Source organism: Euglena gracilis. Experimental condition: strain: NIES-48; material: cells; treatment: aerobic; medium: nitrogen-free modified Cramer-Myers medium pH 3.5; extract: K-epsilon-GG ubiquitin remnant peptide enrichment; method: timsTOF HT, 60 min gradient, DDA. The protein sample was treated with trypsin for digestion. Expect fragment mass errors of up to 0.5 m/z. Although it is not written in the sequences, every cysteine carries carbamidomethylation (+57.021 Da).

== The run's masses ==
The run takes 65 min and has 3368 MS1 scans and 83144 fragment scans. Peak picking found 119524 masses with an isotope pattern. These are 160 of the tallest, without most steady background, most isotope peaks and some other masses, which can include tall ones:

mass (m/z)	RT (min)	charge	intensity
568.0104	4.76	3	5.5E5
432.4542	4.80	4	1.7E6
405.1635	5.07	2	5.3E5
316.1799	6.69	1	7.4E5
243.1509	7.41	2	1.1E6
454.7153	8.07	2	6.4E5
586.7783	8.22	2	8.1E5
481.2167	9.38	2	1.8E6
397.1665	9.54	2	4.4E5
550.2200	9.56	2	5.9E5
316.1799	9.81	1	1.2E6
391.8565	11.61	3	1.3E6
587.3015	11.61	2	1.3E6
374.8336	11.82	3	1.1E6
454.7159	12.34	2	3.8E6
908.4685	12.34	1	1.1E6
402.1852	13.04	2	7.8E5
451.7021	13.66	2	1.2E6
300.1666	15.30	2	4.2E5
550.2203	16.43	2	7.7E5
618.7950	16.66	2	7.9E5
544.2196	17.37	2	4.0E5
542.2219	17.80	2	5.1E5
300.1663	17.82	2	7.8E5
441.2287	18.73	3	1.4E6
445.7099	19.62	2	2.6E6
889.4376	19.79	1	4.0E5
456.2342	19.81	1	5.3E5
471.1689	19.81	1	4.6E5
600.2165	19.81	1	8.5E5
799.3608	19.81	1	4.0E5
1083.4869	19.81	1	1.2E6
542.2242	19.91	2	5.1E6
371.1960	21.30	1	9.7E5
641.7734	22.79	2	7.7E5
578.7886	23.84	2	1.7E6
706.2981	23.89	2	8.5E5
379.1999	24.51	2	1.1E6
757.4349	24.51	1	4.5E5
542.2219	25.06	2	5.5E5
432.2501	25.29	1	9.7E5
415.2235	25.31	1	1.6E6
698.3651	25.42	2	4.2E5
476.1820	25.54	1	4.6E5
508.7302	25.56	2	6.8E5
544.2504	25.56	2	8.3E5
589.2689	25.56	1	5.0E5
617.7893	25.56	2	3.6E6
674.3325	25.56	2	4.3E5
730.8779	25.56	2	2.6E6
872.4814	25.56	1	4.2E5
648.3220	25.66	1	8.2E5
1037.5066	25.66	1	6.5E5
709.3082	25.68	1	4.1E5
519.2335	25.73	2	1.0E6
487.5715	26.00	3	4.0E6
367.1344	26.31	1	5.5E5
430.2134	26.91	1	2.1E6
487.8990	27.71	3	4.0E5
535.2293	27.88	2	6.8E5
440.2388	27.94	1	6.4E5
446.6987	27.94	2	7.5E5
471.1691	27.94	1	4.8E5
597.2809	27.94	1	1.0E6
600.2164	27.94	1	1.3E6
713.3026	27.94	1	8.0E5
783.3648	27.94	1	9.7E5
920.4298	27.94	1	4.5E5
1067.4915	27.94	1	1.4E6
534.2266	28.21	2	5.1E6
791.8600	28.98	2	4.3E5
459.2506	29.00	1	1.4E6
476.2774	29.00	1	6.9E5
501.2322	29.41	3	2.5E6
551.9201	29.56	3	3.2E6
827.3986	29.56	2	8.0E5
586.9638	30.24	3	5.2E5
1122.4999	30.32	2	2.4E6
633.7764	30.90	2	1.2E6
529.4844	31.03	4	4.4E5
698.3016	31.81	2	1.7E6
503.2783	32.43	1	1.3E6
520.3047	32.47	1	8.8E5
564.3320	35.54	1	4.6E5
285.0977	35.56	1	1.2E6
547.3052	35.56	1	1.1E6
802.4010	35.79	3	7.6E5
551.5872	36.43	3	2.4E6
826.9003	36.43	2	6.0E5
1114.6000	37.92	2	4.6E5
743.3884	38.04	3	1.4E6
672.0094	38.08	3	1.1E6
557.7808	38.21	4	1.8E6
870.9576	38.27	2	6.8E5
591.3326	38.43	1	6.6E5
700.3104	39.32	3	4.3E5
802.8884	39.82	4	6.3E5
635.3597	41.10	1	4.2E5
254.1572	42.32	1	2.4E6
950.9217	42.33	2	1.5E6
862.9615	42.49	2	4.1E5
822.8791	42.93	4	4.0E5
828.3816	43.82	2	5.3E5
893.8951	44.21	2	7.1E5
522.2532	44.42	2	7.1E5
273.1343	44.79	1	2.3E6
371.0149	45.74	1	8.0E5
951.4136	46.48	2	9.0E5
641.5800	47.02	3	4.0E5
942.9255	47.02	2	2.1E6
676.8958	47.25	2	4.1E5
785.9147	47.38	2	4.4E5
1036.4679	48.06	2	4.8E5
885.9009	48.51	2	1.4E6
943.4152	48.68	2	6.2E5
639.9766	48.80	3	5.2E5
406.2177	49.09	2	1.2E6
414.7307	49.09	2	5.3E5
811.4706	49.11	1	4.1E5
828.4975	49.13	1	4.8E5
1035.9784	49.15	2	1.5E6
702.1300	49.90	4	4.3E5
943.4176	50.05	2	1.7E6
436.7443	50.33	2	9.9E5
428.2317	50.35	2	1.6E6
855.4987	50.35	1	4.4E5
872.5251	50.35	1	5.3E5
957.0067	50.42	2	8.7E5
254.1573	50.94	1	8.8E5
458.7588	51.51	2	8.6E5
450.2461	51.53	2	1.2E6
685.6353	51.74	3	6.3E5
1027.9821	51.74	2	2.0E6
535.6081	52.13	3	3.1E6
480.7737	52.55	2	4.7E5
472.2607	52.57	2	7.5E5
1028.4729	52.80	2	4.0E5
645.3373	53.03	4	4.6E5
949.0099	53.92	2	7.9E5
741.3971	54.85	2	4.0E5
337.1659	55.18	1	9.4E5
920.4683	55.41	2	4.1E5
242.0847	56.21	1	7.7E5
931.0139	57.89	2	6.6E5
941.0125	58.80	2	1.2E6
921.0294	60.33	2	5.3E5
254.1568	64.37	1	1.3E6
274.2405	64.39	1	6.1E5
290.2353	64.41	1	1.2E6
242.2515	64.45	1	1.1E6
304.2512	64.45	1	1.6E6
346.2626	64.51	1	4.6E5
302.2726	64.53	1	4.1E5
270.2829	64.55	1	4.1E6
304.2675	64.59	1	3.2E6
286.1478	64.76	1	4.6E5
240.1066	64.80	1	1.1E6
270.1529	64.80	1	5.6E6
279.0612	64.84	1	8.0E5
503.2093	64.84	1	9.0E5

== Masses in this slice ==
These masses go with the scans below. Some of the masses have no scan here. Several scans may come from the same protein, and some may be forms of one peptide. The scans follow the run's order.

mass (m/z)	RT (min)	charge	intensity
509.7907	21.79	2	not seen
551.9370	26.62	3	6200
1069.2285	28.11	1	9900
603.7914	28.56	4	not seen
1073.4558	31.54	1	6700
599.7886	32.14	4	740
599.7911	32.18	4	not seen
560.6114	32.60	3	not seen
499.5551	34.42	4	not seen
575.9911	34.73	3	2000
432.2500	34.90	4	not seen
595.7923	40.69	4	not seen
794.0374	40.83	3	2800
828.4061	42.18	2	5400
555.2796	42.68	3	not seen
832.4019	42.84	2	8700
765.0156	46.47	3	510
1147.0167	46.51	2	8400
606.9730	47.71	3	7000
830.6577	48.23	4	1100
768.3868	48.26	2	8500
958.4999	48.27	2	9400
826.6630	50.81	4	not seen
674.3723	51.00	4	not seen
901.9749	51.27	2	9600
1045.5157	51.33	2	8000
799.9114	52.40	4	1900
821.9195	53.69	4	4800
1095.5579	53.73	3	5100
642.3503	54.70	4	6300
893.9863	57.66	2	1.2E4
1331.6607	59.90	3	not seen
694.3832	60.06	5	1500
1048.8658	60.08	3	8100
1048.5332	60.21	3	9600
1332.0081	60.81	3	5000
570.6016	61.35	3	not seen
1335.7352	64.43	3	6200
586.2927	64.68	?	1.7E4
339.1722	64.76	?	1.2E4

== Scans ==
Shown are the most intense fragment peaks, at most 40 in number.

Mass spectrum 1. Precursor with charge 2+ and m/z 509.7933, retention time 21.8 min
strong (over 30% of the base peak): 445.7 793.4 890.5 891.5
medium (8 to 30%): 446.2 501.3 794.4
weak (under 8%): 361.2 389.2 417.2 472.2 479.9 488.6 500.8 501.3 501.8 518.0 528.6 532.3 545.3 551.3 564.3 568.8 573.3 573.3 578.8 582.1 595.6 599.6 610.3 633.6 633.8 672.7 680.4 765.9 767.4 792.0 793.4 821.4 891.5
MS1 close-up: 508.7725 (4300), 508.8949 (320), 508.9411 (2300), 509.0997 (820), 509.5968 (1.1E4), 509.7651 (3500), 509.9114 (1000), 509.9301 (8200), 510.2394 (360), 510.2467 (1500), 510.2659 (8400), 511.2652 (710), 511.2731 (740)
Likeliest peptide: KPGYVIWR, more likely than not, 75%
Fragment matches:
361.2  y2
445.7  y7++
446.2  b4
545.3  b5
573.3  y4
793.4  y6
890.5  y7
891.5  y7 iso1

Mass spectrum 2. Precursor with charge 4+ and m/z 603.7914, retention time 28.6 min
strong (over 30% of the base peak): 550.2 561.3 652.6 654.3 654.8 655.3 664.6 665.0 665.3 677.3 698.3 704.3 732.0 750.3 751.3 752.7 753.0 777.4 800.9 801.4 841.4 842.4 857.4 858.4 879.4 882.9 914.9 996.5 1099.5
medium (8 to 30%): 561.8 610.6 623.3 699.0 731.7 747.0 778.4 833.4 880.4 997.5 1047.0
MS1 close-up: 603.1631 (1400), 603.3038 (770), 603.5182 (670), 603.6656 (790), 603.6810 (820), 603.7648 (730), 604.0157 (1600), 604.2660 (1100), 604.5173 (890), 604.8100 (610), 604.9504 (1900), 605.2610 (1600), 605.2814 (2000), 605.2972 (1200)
Likeliest peptide: GVYTYM(ox)QFVWNKKQSDVM(ox)R, almost certain, 99%
Fragment matches:
561.3  y9++
610.6  y14+++
623.3  y5
654.8  y10++
665.0  y15+++ or b16+++
704.3  y11++
747.0  b18+++ or y17-H2O+++
751.3  y6
753.0  y17+++
777.4  y12++
841.4  y13++
879.4  y7
914.9  y14++
996.5  y15++ or b16++
1047.0  y16++

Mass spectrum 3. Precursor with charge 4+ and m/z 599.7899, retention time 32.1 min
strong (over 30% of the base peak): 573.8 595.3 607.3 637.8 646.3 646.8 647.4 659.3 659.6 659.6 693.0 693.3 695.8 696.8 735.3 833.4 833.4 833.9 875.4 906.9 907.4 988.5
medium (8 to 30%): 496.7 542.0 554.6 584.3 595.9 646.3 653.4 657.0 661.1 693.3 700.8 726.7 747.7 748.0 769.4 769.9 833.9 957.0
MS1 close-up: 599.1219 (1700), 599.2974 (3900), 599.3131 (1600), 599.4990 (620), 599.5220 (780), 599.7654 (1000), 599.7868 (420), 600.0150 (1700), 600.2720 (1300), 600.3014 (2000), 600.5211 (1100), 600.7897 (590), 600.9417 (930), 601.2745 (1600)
Relative to scan 2, the neutral mass is about 16.01 Da lighter. Moved by the same mass, divided by the ion's charge: that scan's y5 to 607.3, y6 to 735.3, y11++ to 695.8, y12++ to 769.4, y13++ to 833.4.
Likeliest peptide: GVYTYM(ox)QFVWNKKQSDVMR, almost certain, 99%
Fragment matches:
584.3  b5
595.3  prec-H2O++++
607.3  y5
646.3  y10++ or b10++
659.6  y15+++
693.3  y16+++
695.8  y11++
735.3  y6
747.7  y17+++
769.4  y12++
833.4  y13++
906.9  y14++

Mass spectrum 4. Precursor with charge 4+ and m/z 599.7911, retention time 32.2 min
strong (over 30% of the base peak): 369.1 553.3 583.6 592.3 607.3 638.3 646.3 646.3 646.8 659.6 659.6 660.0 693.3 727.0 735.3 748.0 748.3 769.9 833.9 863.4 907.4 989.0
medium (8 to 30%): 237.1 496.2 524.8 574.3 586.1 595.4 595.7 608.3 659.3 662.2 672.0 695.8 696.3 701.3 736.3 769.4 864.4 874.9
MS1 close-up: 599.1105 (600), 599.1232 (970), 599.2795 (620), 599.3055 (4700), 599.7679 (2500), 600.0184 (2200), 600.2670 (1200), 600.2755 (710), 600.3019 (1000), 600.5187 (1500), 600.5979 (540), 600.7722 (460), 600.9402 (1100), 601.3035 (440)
The same precursor as scan 3 and at about the same time. Recurring here: that scan's y5, y6, y11++, y13++, y14++, y15+++ and y16+++.
Likeliest peptide: GVYTYM(ox)QFVWNKKQSDVMR, almost certain, 99%
Fragment matches:
496.2  y8++
553.3  y9++ or b9++
595.4  prec-H2O++++
607.3  y5
646.3  y10++ or b10++
659.6  y15+++
693.3  y16+++
696.3  y11++
735.3  y6
769.9  y12++
833.9  y13++
863.4  y7
864.4  y7 iso1
907.4  y14++
989.0  y15++

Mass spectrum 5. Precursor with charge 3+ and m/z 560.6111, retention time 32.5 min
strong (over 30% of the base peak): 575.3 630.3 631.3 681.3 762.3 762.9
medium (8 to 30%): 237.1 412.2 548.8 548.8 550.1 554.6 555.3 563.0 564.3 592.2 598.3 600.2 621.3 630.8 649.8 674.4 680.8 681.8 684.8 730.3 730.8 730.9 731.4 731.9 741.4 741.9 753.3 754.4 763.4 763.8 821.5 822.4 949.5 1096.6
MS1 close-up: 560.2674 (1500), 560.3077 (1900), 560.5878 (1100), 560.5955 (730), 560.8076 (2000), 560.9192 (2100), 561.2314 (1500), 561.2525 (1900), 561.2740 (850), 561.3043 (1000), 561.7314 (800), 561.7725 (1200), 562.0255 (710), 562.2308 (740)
Likeliest peptide: GVYTYM(ox)QFVWNKK, almost certain, 99%
Fragment matches:
548.8  y8++
554.6  prec-H2O+++
575.3  y4
630.3  y9++
674.4  y5
681.3  y10++
731.4  b6
753.3  y11-H2O++
762.9  y11++
821.5  y6
949.5  y7
1096.6  y8

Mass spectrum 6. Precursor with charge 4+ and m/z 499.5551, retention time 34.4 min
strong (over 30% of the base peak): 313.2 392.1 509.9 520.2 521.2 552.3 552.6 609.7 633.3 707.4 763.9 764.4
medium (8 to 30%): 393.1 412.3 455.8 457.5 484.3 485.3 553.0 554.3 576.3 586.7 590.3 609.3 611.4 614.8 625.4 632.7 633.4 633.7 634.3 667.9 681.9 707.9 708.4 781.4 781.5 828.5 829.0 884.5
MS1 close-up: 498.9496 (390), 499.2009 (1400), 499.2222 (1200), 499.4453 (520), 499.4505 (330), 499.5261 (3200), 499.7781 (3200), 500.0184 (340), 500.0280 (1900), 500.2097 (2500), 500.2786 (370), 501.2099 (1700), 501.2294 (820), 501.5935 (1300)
Likeliest peptide: VAGLKLQGRLAAALLKCGR, almost certain, 99%
Fragment matches:
392.1  y3
393.1  y3 iso1
509.9  y14+++ or b10-H2O++
520.2  y4
552.6  y15+++
554.3  b11++ or a6
590.3  b12++ or y16+++
609.3  y17+++
614.8  y11++
625.4  b13++
633.3  y5
681.9  b14++
707.4  y13++
764.4  y14++
828.5  y15++
884.5  y16++

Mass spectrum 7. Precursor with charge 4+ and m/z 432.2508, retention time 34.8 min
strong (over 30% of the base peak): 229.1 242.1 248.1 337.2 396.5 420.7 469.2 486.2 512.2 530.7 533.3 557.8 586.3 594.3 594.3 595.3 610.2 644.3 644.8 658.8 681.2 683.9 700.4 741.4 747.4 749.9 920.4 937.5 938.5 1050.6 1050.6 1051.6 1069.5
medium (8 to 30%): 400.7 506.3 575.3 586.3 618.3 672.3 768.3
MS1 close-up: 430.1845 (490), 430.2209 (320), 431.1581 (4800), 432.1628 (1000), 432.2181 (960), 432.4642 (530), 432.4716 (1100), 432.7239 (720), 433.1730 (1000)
Likeliest peptide: VGAVLVHLYRPWSTK, almost certain, 99%
Fragment matches:
248.1  y2
469.2  y7++
586.3  y9-NH3++
594.3  y9++
618.3  y5
644.3  y10++
700.4  y11++
749.9  y12++
937.5  y7
938.5  y7 iso1
1050.6  y8

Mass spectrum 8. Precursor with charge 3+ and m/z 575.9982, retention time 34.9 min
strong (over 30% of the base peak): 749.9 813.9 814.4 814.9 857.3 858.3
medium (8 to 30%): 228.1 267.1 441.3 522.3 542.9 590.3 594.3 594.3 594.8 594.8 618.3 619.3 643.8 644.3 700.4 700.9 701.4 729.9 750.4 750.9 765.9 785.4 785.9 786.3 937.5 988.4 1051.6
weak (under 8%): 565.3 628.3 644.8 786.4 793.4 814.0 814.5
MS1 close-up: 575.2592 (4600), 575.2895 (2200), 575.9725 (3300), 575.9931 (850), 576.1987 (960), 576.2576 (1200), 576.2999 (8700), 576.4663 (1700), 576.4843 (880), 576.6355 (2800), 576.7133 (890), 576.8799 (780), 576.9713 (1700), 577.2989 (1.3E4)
Same neutral mass as scan 7, at another charge and at about the same time. The peaks in common include that scan's y5, y7, y10++, y11++ and y12++.
Likeliest peptide: VGAVLVHLYRPWSTK, highly likely, 90%
Fragment matches:
228.1  b3
594.3  y9++ or b11-H2O++
618.3  y5
644.3  y10++
700.9  y11++
749.9  y12++
785.9  y13++
814.4  y14++
937.5  y7

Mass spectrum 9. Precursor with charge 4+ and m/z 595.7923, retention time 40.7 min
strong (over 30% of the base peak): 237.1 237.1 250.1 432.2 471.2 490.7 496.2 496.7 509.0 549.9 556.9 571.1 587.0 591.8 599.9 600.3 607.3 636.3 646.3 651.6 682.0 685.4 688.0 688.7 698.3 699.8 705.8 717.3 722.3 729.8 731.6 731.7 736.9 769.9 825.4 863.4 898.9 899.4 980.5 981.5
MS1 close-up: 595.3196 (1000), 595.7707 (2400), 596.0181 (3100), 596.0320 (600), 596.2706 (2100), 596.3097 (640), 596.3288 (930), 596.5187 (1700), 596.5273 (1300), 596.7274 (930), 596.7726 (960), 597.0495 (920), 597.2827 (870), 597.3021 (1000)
Compared with scan 4, the neutral mass is about 16.00 Da lighter. Shared peaks include scan 4's y5, y7 and y12++. Moved by the same mass, divided by the ion's charge: that scan's y14++ to 898.9.
Likeliest peptide: GVYTYMQFVWNKKQSDVMR, highly likely, 90%
Fragment matches:
599.9  y14+++
607.3  y5
646.3  y10++
769.9  y12++
863.4  y7
898.9  y14++
980.5  y15++

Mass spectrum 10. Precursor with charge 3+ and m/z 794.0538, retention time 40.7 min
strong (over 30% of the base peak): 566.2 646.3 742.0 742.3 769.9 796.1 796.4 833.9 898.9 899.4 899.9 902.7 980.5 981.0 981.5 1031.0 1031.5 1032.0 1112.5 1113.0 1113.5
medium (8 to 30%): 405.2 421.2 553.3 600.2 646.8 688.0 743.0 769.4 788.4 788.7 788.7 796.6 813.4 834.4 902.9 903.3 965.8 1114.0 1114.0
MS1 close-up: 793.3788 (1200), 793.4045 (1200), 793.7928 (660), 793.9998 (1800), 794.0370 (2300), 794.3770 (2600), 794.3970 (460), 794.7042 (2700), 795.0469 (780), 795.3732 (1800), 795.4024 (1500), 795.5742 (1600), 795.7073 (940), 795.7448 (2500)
The same neutral mass as scan 9, at another charge and at about the same time. Shared peaks include that scan's y10++, y12++, y14++ and y15++.
Likeliest peptide: GVYTYMQFVWNKKQSDVMR, almost certain, 99%
Fragment matches:
405.2  y3
421.2  b4
553.3  y9++
566.2  b5-H2O
646.3  y10++
688.0  y16+++
742.3  y17+++
769.9  y12++
788.4  prec-H2O+++
833.9  y13++
898.9  y14++
980.5  y15++
1031.0  y16++
1113.0  y17++

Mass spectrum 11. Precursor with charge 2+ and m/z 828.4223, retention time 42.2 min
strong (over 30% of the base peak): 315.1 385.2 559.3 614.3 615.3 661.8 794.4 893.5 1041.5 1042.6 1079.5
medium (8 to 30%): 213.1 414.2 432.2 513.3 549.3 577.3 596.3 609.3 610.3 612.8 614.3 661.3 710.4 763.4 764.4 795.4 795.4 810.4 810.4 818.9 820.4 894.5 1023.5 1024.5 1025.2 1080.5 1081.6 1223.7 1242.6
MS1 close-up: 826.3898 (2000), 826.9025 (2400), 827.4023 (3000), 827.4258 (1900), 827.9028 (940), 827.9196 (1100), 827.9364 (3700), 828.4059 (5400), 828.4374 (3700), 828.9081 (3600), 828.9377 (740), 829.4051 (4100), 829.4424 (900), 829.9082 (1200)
Likeliest peptide: VLNSYWVNADAIYK, highly likely, 90%
Fragment matches:
213.1  b2
414.2  b4
549.3  a5
559.3  b5-H2O
577.3  b5
609.3  y5
612.8  y10-H2O++
763.4  b6
794.4  y7
795.4  y7 iso1
820.4  prec-NH3++
893.5  y8
894.5  y8 iso1
1079.5  y9
1080.5  y9 iso1
1242.6  y10

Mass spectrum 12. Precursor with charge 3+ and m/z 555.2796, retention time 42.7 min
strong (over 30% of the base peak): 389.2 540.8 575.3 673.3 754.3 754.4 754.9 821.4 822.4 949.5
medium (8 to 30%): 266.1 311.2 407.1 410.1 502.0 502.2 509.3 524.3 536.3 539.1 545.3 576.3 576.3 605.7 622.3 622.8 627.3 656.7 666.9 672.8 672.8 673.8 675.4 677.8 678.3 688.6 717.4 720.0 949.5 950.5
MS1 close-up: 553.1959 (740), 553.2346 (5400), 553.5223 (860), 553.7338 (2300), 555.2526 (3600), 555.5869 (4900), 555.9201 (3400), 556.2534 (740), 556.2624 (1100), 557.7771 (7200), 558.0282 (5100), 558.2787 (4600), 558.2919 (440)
Relative to scan 5, this peptide measures about 15.99 Da lighter. Recurring here: scan 5's y4, y6 and y7. Moved by the same mass, divided by the ion's charge: scan 5's y8++ to 540.8, y9++ to 622.8, y10++ to 673.3, y11++ to 754.9.
Likeliest peptide: GVYTYMQFVWNKK, almost certain, 99%
Fragment matches:
389.2  y3
536.3  b9-H2O++ or y12+++
540.8  y8++
545.3  b9++
575.3  y4
622.8  y9++
673.3  y10++
754.9  y11++
821.4  y6
822.4  y6 iso1
949.5  y7

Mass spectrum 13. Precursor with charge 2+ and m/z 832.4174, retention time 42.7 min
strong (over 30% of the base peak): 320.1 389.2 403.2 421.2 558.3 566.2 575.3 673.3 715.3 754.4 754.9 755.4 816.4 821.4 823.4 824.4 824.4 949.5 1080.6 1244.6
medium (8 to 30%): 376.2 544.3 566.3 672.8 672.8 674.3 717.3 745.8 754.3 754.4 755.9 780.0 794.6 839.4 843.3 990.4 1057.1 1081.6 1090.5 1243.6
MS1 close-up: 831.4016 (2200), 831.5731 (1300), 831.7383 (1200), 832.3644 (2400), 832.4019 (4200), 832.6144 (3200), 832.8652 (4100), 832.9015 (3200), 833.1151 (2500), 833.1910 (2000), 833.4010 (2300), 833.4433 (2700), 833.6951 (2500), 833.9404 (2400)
Same neutral mass as scan 12, at another charge and at about the same time. Recurring here: that scan's y3, y4, y6, y7, y10++ and y11++.
Likeliest peptide: GVYTYMQFVWNKK, almost certain, 99%
Fragment matches:
320.1  b3
389.2  y3
403.2  b4-H2O
421.2  b4
558.3  y4-NH3
566.2  b5-H2O
575.3  y4
673.3  y10++
715.3  b6
754.9  y11++
821.4  y6
823.4  prec-H2O++
824.4  prec-NH3++
843.3  b7
949.5  y7
990.4  b8
1080.6  y8
1081.6  y8 iso1
1243.6  y9

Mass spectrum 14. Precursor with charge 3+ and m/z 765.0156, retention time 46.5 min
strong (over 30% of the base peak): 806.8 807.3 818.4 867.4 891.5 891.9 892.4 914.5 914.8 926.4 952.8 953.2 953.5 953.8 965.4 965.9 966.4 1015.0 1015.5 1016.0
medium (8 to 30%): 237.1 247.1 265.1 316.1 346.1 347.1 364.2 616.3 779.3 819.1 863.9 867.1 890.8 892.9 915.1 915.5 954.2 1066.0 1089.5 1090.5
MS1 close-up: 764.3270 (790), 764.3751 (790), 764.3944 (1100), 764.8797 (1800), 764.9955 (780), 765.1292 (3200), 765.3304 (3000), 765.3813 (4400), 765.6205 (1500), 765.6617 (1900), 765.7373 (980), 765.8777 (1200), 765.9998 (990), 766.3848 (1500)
Likeliest peptide: YTVFGLGDSTYYFYCHTAK, almost certain, 99%
Fragment matches:
237.1  a2
247.1  b2-H2O
265.1  b2
346.1  b3-H2O
364.2  b3
616.3  y5
779.3  y6
806.8  y13++
863.9  y14++
891.9  y15++
926.4  y7
965.9  y16++
1015.5  y17++
1066.0  y18++
1089.5  y8
1090.5  y8 iso1

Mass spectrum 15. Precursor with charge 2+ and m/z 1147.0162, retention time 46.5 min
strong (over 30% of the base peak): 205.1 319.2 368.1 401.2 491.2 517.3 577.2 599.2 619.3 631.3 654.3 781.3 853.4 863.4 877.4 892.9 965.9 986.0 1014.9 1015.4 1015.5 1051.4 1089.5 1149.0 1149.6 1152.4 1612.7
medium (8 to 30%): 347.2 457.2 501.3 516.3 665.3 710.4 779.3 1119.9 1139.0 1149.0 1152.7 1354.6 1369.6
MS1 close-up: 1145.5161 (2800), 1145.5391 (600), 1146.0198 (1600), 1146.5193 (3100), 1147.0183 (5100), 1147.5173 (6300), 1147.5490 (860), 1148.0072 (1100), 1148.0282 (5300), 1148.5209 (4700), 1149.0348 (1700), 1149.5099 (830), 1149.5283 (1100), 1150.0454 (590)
Same neutral mass as scan 14, at another charge and at about the same time. The peaks in common include scan 14's y6, y8 and y16++.
Likeliest peptide: YTVFGLGDSTYYFYCHTAK, highly likely, 90%
Fragment matches:
319.2  y3
347.2  b3-NH3
710.4  a7
779.3  y6
853.4  b8
863.4  y14++
965.9  y16++
1014.9  y17++
1089.5  y8
1612.7  y13

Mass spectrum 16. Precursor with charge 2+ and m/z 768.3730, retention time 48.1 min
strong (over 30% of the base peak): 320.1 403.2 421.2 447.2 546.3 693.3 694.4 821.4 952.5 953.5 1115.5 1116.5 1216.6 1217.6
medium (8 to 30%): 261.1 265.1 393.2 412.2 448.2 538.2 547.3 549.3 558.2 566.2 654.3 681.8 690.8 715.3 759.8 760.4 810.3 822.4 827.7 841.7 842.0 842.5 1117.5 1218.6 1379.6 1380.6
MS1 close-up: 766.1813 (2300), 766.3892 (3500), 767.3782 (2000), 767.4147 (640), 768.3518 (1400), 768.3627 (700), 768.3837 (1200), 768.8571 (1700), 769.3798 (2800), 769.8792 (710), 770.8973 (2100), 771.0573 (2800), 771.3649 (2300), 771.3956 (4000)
Relative to scan 12, the neutral mass is about 128.09 Da lighter. Moved by the same mass, divided by the ion's charge: that scan's y3 to 261.1 (y2 here), y4 to 447.2 (y3 here), y6 to 693.3 (y5 here), y7 to 821.4 (y6 here), y11++ to 690.8 (y10++ here).
Likeliest peptide: GVYTYMQFVWNK, almost certain, 99%
Fragment matches:
261.1  y2
320.1  b3
393.2  a4
403.2  b4-H2O
421.2  b4
447.2  y3
448.2  y3 iso1
546.3  y4
547.3  y4 iso1
558.2  y8++
566.2  b5-H2O
690.8  y10++
693.3  y5
715.3  b6
760.4  prec-NH3++
821.4  y6
822.4  y6 iso1
952.5  y7
953.5  y7 iso1
1115.5  y8
1116.5  y8 iso1
1216.6  y9
1217.6  y9 iso1
1379.6  y10

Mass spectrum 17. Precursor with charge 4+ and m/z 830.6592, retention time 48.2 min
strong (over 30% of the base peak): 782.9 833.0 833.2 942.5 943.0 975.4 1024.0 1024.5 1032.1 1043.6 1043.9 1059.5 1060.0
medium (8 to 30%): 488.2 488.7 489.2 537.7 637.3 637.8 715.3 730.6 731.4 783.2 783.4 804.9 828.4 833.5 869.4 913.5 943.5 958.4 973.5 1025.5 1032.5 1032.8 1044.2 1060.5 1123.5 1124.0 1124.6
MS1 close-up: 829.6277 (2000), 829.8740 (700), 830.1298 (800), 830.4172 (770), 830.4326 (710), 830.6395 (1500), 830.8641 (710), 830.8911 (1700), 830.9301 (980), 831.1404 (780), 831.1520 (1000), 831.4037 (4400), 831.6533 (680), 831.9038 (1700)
Likeliest peptide: IIGDNSDLM(ox)VQAYFQFDAFKSGGVTSSHLR, highly likely, 90%
Fragment matches:
715.3  b7
731.4  y14++
804.9  y15++
828.4  b8
869.4  y16++ or y23+++
913.5  y9
942.5  y17++
958.4  b9-NH3
975.4  b9
1024.5  y18++
1032.1  y28+++
1060.0  y19++
1123.5  y20++

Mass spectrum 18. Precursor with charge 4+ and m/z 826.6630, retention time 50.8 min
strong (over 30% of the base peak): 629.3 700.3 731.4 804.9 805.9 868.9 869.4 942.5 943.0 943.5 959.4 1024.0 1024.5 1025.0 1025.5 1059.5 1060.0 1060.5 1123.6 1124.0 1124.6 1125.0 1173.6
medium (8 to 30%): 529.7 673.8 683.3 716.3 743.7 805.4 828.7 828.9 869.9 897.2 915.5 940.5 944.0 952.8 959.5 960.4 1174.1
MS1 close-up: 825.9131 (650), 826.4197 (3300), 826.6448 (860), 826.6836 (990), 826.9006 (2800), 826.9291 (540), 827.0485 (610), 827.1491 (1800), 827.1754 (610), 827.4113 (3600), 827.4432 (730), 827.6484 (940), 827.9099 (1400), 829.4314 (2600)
Relative to scan 17, the neutral mass is about 15.98 Da lighter. Shared peaks include scan 17's y15++, y17++, y18++, y19++ and y20++. Moved by the same mass: that scan's b9 to 959.4.
Likeliest peptide: IIGDNSDLMVQAYFQFDAFKSGGVTSSHLR, highly likely, 90%
Fragment matches:
529.7  b10++
673.8  y13++
683.3  y6-NH3 or y18+++
700.3  y6
804.9  y15++
868.9  y16++
943.0  y17++
959.4  b9
1024.5  y18++
1060.0  y19++
1123.6  y20++
1173.6  y21++

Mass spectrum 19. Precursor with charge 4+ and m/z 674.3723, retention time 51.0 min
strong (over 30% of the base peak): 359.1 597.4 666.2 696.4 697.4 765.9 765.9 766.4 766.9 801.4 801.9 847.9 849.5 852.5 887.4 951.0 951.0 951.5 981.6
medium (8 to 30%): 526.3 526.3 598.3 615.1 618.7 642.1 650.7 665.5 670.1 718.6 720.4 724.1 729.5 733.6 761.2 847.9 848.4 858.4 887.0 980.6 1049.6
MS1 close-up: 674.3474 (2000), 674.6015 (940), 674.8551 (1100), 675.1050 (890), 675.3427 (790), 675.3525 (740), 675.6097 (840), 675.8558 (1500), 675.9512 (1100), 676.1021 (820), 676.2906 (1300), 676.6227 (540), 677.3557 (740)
Likeliest peptide: KALNVAVVGAGLAGMITAMKLSEQGHK, highly likely, 90%
Fragment matches:
526.3  b5
597.4  b6
670.1  prec-H2O++++
696.4  b7
697.4  b7 iso1
733.6  b16++
766.4  y14++
801.9  y15++
852.5  b9
858.4  y16++
887.0  y17++
951.0  y19++
980.6  b11
1049.6  y21++ or b22++

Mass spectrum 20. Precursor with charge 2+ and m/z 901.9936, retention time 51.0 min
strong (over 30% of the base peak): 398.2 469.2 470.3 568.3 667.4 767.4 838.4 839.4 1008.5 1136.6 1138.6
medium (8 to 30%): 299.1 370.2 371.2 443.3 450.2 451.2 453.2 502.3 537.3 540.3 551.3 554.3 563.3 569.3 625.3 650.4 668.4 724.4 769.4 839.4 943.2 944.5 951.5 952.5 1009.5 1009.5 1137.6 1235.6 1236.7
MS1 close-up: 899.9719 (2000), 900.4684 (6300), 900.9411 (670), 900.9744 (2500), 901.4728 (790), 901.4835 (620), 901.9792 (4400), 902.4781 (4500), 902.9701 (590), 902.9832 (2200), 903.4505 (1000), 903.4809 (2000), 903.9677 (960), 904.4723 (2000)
Likeliest peptide: ALNVAVVGAGLAGM(ox)ITAMK, highly likely, 95%
Fragment matches:
299.1  b3
370.2  a4
398.2  b4
450.2  y4
469.2  b5
540.3  a6 or y11++
551.3  b6-NH3
563.3  y5
568.3  b6
569.3  b6 iso1
650.4  b7-NH3
667.4  b7
668.4  b7 iso1
724.4  b8
767.4  y7
838.4  y8
951.5  y9
1008.5  y10
1009.5  y10 iso1
1136.6  y12
1137.6  y12 iso1
1235.6  y13

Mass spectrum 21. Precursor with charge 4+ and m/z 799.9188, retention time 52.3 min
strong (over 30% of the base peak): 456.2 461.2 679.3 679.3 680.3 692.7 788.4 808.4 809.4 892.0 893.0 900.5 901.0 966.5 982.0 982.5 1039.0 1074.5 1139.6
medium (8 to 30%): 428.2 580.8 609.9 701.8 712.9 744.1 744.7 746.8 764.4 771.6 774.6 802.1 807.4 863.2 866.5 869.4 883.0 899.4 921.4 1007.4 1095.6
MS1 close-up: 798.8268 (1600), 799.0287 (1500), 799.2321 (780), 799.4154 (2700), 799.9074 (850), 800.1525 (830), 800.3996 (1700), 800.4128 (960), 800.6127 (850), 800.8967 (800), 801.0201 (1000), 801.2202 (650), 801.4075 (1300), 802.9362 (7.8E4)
Likeliest peptide: NILDIDEKIRSSQSSLYLAELEFENAAK, highly likely, 90%
Fragment matches:
428.2  a4
456.2  b4
679.3  y6
808.4  y7
809.4  y7 iso1
900.5  b16++
921.4  y8
982.5  b17++
1039.0  b18++
1074.5  b19++

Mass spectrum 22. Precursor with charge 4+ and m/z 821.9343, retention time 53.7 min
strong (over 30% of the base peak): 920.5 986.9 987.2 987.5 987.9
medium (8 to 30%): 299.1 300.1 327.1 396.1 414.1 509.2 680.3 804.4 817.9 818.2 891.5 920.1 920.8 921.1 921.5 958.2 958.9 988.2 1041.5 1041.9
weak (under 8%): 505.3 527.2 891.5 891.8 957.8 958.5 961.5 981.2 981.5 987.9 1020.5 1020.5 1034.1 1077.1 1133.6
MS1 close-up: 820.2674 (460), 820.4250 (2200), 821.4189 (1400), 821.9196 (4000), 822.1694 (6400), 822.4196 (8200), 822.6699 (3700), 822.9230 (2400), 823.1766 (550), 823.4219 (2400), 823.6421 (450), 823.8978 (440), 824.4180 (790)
Likeliest peptide: YYSISSAPIHTPGEVHSLVLIDTWITLSGK, highly likely, 90%
Fragment matches:
299.1  a2
327.1  b2
396.1  b3-H2O
414.1  b3
505.3  y5
509.2  b4-H2O
527.2  b4
804.4  y7
891.8  y16++
920.5  y26+++
958.2  y27+++
987.2  y28+++
1020.5  y9
1041.5  y29+++
1077.1  b20++
1133.6  y10

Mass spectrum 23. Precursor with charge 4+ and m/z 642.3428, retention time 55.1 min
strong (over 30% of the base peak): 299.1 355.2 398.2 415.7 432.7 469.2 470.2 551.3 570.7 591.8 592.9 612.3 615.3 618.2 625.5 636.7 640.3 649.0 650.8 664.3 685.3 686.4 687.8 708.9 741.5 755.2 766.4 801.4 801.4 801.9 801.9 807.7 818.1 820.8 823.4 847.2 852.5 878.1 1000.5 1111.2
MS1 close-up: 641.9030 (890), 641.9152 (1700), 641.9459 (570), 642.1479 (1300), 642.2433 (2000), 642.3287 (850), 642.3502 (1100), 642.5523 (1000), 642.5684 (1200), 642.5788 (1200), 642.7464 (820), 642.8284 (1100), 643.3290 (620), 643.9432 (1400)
Compared with scan 19, the neutral mass is about 128.12 Da lighter. Shared peaks include that scan's y14++ and y15++. Moved by the same mass: that scan's b5 to 398.2 (b4 here), b11 to 852.5 (b10 here).
Likeliest peptide: ALNVAVVGAGLAGMITAMKLSEQGHK, highly likely, 90%
Fragment matches:
299.1  b3
398.2  b4
469.2  y4 or b5
615.3  y18+++ or y11++
685.3  y6
766.4  y14++
801.4  y15++
807.7  b25+++
820.8  b18++
852.5  b10

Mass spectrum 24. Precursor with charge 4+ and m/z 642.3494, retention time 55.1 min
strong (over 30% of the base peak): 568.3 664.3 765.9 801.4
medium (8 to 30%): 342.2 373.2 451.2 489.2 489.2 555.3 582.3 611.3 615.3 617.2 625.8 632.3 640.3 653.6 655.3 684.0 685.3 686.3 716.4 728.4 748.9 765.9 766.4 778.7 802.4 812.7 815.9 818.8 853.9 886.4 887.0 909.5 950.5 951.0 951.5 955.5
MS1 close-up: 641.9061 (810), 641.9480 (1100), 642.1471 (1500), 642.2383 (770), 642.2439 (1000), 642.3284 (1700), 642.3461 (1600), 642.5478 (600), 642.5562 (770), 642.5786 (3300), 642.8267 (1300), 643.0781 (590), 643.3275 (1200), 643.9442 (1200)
Relative to scan 19, the neutral mass is about 128.09 Da lighter. Shared peaks include scan 19's y15++ and y19++. Shifted by that mass: that scan's b7 to 568.3 (b6 here).
Likeliest peptide: ALNVAVVGAGLAGMITAMKLSEQGHK, highly likely, 90%
Fragment matches:
451.2  b5-H2O or y4-H2O
568.3  b6
615.3  y18+++ or y11++
685.3  y6
765.9  y14++
801.4  y15++
886.4  y17++
909.5  y8-NH3
950.5  y19++

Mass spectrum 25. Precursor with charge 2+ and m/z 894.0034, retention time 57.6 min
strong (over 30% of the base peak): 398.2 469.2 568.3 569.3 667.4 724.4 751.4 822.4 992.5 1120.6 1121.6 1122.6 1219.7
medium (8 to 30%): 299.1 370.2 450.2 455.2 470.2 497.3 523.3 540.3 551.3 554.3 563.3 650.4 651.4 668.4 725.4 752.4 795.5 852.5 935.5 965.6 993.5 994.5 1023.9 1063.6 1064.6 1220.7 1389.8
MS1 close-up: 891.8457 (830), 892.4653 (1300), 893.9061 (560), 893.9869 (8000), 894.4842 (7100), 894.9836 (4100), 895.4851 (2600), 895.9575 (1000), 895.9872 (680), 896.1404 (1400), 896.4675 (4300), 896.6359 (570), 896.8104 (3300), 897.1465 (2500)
Compared with scan 20, the neutral mass is about 15.98 Da lighter. Shared peaks include scan 20's b3, b4, b5, b6, b7, b8, y4 and y5. Moved by the same mass: that scan's y7 to 751.4, y8 to 822.4, y9 to 935.5, y10 to 992.5, y12 to 1120.6.
Likeliest peptide: ALNVAVVGAGLAGMITAMK, almost certain, 99%
Fragment matches:
299.1  b3
370.2  a4
398.2  b4
450.2  y4
469.2  b5
470.2  b5 iso1
523.3  y11-H2O++
540.3  a6
551.3  b6-NH3
563.3  y5
568.3  b6
569.3  b6 iso1
650.4  b7-NH3
667.4  b7
668.4  b7 iso1
724.4  b8
725.4  b8 iso1
751.4  y7
752.4  y7 iso1
795.5  b9
822.4  y8
852.5  b10
935.5  y9
965.6  b11
992.5  y10
993.5  y10 iso1
1063.6  y11
1064.6  y11 iso1
1120.6  y12
1121.6  y12 iso1
1219.7  y13
1220.7  y13 iso1
1389.8  y15

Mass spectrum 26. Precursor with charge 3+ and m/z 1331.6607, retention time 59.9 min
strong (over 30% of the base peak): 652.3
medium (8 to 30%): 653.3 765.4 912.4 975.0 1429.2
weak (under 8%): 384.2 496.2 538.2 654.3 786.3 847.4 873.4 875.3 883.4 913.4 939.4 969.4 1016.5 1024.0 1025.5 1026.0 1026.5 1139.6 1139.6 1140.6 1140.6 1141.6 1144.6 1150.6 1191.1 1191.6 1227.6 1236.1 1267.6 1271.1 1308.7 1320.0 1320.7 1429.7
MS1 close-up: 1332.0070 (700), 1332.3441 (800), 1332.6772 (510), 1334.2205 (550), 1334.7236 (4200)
Likeliest peptide: EMQSEAGAAGALHGALAAGAIATTFTASQGLLLM(ox)IPNMYK, highly likely, 90%
Fragment matches:
538.2  y4-NH3
652.3  y5
653.3  y5 iso1
765.4  y6
786.3  b8-H2O
875.3  b9
912.4  y7
913.4  y7 iso1
939.4  b21++
975.0  b22++
1016.5  b23-H2O++
1140.6  b25-H2O++
1150.6  y21++
1191.1  b26-H2O++
1308.7  y11

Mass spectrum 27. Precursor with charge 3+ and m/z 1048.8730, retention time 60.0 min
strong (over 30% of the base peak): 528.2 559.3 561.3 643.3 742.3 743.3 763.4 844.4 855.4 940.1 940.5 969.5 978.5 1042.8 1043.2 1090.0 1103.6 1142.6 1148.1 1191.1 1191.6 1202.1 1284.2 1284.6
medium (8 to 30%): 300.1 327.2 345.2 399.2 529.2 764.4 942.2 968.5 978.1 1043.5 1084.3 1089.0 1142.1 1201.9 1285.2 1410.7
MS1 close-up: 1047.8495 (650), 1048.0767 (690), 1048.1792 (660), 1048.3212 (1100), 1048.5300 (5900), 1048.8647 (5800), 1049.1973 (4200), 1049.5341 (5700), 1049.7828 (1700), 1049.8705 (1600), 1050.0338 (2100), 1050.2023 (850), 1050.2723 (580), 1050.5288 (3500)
Likeliest peptide: VLNSYWVN(deam)ADAIYKYFEVILVDPM(ox)HK, more likely than not, 70%; alternatively VLNSYWVNADAIYKYFEVILVDPM(ox)HK picked at isotope +1, less likely, 10%; alternatively VLN(deam)SYWVNADAIYKYFEVILVDPM(ox)HK, less likely, 5%
Fragment matches, taking the likeliest candidate:
327.2  b3
528.2  y4
559.3  b5-H2O
643.3  y5
742.3  y6
743.3  y6 iso1
763.4  b6
764.4  b6 iso1
844.4  b7-H2O
855.4  y7
940.5  y23+++
968.5  y8
978.5  y24+++
1042.8  prec-H2O+++
1084.3  y18++
1089.0  b18++
1142.1  y19++
1191.6  y20++
1202.1  b20++
1284.6  y21++

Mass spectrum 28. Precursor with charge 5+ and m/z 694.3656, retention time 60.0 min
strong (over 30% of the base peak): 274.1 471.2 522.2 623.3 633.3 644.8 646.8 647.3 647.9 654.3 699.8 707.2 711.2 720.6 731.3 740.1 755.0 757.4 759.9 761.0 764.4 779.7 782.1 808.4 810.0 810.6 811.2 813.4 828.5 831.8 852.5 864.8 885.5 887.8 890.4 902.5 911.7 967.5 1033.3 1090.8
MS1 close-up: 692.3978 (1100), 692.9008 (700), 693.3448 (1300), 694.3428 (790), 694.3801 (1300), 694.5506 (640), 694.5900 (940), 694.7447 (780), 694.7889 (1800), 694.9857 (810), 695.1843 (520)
Likeliest peptide: VLNSYWVNADAIYKYFEVILVDPMHKAIR, highly likely, 90%
Fragment matches:
831.8  y21+++
852.5  y7
967.5  y8

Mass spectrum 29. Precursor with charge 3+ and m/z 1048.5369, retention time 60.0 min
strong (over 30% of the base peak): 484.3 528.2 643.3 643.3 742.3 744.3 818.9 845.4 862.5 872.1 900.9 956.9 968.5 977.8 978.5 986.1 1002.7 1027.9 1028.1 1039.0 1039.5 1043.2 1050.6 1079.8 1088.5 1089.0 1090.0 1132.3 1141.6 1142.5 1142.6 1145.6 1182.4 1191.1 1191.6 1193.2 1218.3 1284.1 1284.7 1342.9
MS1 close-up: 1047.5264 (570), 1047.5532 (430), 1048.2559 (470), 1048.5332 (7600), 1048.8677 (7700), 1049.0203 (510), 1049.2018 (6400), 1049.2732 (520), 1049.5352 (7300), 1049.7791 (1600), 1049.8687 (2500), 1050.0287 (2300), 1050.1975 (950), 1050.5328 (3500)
Likeliest peptide: VLNSYWVNADAIYKYFEVILVDPM(ox)HK, highly likely, 90%
Fragment matches:
528.2  y4
643.3  y5
742.3  y6
862.5  b7
900.9  b15++
968.5  y8
1039.0  b17++
1088.5  b18++
1141.6  y19++
1191.6  y20++
1284.7  y21++

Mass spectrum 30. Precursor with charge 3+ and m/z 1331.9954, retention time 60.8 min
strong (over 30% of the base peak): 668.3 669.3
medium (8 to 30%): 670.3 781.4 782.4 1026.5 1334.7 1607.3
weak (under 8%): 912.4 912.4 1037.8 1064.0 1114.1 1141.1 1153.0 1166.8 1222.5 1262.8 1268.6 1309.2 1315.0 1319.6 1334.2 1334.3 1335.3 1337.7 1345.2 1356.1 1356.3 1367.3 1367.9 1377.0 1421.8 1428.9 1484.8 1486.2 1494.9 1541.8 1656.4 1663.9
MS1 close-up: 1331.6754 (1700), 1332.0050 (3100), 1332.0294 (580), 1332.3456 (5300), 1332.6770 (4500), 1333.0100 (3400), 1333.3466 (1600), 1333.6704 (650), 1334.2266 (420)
Likeliest peptide: EMQSEAGAAGALHGALAAGAIATTFTASQ(deam)GLLLMIPNM(ox)YK, less likely, 20%; alternatively EMQ(deam)SEAGAAGALHGALAAGAIATTFTASQGLLLMIPNM(ox)YK, less likely, 15%; alternatively EMQSEAGAAGALHGALAAGAIATTFTASQGLLLMIPNM(ox)YK picked at isotope +1, less likely, 10%
Fragment matches, taking the likeliest candidate:
668.3  y5
669.3  y5 iso1
781.4  y6
782.4  y6 iso1
912.4  y7
1334.7  b29-H2O++
1428.9  b31++
1541.8  b33++
1607.3  b34++
1663.9  b35++

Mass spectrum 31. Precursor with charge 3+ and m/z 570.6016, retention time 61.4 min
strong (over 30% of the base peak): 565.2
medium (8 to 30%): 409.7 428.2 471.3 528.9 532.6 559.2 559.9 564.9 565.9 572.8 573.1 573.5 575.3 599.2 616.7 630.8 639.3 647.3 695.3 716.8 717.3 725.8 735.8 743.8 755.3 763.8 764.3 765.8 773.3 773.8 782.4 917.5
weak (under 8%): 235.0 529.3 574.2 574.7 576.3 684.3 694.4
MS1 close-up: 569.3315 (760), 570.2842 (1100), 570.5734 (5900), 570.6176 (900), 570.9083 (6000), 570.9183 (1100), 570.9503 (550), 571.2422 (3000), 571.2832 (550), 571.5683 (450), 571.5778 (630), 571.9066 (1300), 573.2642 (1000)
Likeliest peptide: none found

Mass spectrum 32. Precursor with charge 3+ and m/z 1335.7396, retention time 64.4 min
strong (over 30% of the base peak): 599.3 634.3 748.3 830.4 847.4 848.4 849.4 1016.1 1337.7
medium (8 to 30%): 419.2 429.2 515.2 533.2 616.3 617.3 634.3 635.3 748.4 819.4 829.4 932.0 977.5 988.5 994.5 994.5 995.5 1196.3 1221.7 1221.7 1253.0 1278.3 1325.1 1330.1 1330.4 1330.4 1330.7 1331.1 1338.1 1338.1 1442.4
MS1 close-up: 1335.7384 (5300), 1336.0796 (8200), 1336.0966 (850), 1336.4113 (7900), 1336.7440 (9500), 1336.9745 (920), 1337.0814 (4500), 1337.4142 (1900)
Likeliest peptide: TFGINTNVFETNIINLAIVVGTLFYYGKLTLSDLLK, about even, 60%
Fragment matches:
419.2  b4
515.2  b5-H2O
533.2  b5
616.3  b6-H2O
634.3  b6
748.3  b7
819.4  a8
829.4  b8-H2O
830.4  b8-NH3
847.4  b8
932.0  b17++
977.5  b9-NH3
988.5  b18++
994.5  b9
1016.1  y18++
1196.3  y32+++
1221.7  y22++
1253.0  y34+++
1330.1  prec-H2O+++

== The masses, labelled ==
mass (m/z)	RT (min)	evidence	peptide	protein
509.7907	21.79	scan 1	KPGYVIWR (uncertain)	Ribosomal protein L15 (A0A7L5NT13), if the peptide is right
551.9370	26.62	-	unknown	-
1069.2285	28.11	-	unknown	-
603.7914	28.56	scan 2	GVYTYM(ox)QFVWNKKQSDVM(ox)R	Ribosomal protein L15 (A0A7L5NT13)
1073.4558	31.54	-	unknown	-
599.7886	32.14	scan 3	GVYTYM(ox)QFVWNKKQSDVMR	Ribosomal protein L15 (A0A7L5NT13)
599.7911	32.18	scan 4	GVYTYM(ox)QFVWNKKQSDVMR	Ribosomal protein L15 (A0A7L5NT13)
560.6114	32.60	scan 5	GVYTYM(ox)QFVWNKK	Ribosomal protein L15 (A0A7L5NT13)
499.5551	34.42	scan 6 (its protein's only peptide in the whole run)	VAGLKLQGRLAAALLKCGR	60S large subunit ribosomal protein eL19 (A0A7L5NU81) (rests on one peptide)
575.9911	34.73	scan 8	VGAVLVHLYRPWSTK	PNO
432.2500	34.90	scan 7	VGAVLVHLYRPWSTK	PNO
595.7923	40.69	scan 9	GVYTYMQFVWNKKQSDVMR	Ribosomal protein L15 (A0A7L5NT13)
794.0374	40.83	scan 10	GVYTYMQFVWNKKQSDVMR	Ribosomal protein L15 (A0A7L5NT13)
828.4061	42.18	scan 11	VLNSYWVNADAIYK	Ribosomal protein L15 (A0A7L5NT13)
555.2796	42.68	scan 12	GVYTYMQFVWNKK	Ribosomal protein L15 (A0A7L5NT13)
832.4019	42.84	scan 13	GVYTYMQFVWNKK	Ribosomal protein L15 (A0A7L5NT13)
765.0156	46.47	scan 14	YTVFGLGDSTYYFYCHTAK	PNO
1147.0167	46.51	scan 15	YTVFGLGDSTYYFYCHTAK	PNO
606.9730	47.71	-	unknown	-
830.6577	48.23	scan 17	IIGDNSDLM(ox)VQAYFQFDAFKSGGVTSSHLR	PNO
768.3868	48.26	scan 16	GVYTYMQFVWNK	Ribosomal protein L15 (A0A7L5NT13)
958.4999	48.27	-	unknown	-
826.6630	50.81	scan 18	IIGDNSDLMVQAYFQFDAFKSGGVTSSHLR	PNO
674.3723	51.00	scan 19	KALNVAVVGAGLAGMITAMKLSEQGHK	crtQ
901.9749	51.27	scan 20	ALNVAVVGAGLAGM(ox)ITAMK	crtQ
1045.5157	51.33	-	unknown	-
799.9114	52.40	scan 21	NILDIDEKIRSSQSSLYLAELEFENAAK	atpF
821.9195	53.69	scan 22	YYSISSAPIHTPGEVHSLVLIDTWITLSGK	PNO
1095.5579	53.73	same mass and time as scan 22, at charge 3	YYSISSAPIHTPGEVHSLVLIDTWITLSGK	PNO
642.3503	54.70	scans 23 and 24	ALNVAVVGAGLAGMITAMKLSEQGHK	crtQ
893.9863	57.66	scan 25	ALNVAVVGAGLAGMITAMK	crtQ
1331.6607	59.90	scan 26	EMQSEAGAAGALHGALAAGAIATTFTASQGLLLM(ox)IPNMYK	PNO
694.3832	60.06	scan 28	VLNSYWVNADAIYKYFEVILVDPMHKAIR	Ribosomal protein L15 (A0A7L5NT13)
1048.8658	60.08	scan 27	VLNSYWVN(deam)ADAIYKYFEVILVDPM(ox)HK (uncertain)	Ribosomal protein L15 (A0A7L5NT13)
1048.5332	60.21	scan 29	VLNSYWVNADAIYKYFEVILVDPM(ox)HK	Ribosomal protein L15 (A0A7L5NT13)
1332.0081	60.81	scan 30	EMQSEAGAAGALHGALAAGAIATTFTASQ(deam)GLLLMIPNM(ox)YK (only a guess)	PNO, if the peptide is right
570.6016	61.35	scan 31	unknown	-
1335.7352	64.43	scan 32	TFGINTNVFETNIINLAIVVGTLFYYGKLTLSDLLK (uncertain)	atpF, if the peptide is right
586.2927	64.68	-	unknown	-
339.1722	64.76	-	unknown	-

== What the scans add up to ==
- Scans 2, 3, 4, 5, 9, 10, 11, 12, 13, 16, 27, 28 and 29: 6 peptides of Ribosomal protein L15 (A0A7L5NT13, Euglena gracilis). These scans cover residues 2-20 and 115-143 of its 204 residues. Scan 1 may belong here too.
- Scans 7, 8, 14, 15, 17, 18, 22 and 26: 5 peptides of Pyruvate dehydrogenase [NADP(+)], mitochondrial (PNO, Q94IN5, Euglena gracilis). These scans cover residues 124-163, 361-375, 506-535, 1333-1351 and 1589-1618 of its 1803 residues. Scan 30 may belong here too.
- Scans 19, 20, 23, 24 and 25: 3 peptides of Zeta-carotene desaturase, chloroplastic/chromoplastic (crtQ, A0A455R611, Euglena gracilis). These scans cover residues 169-195 of its 664 residues.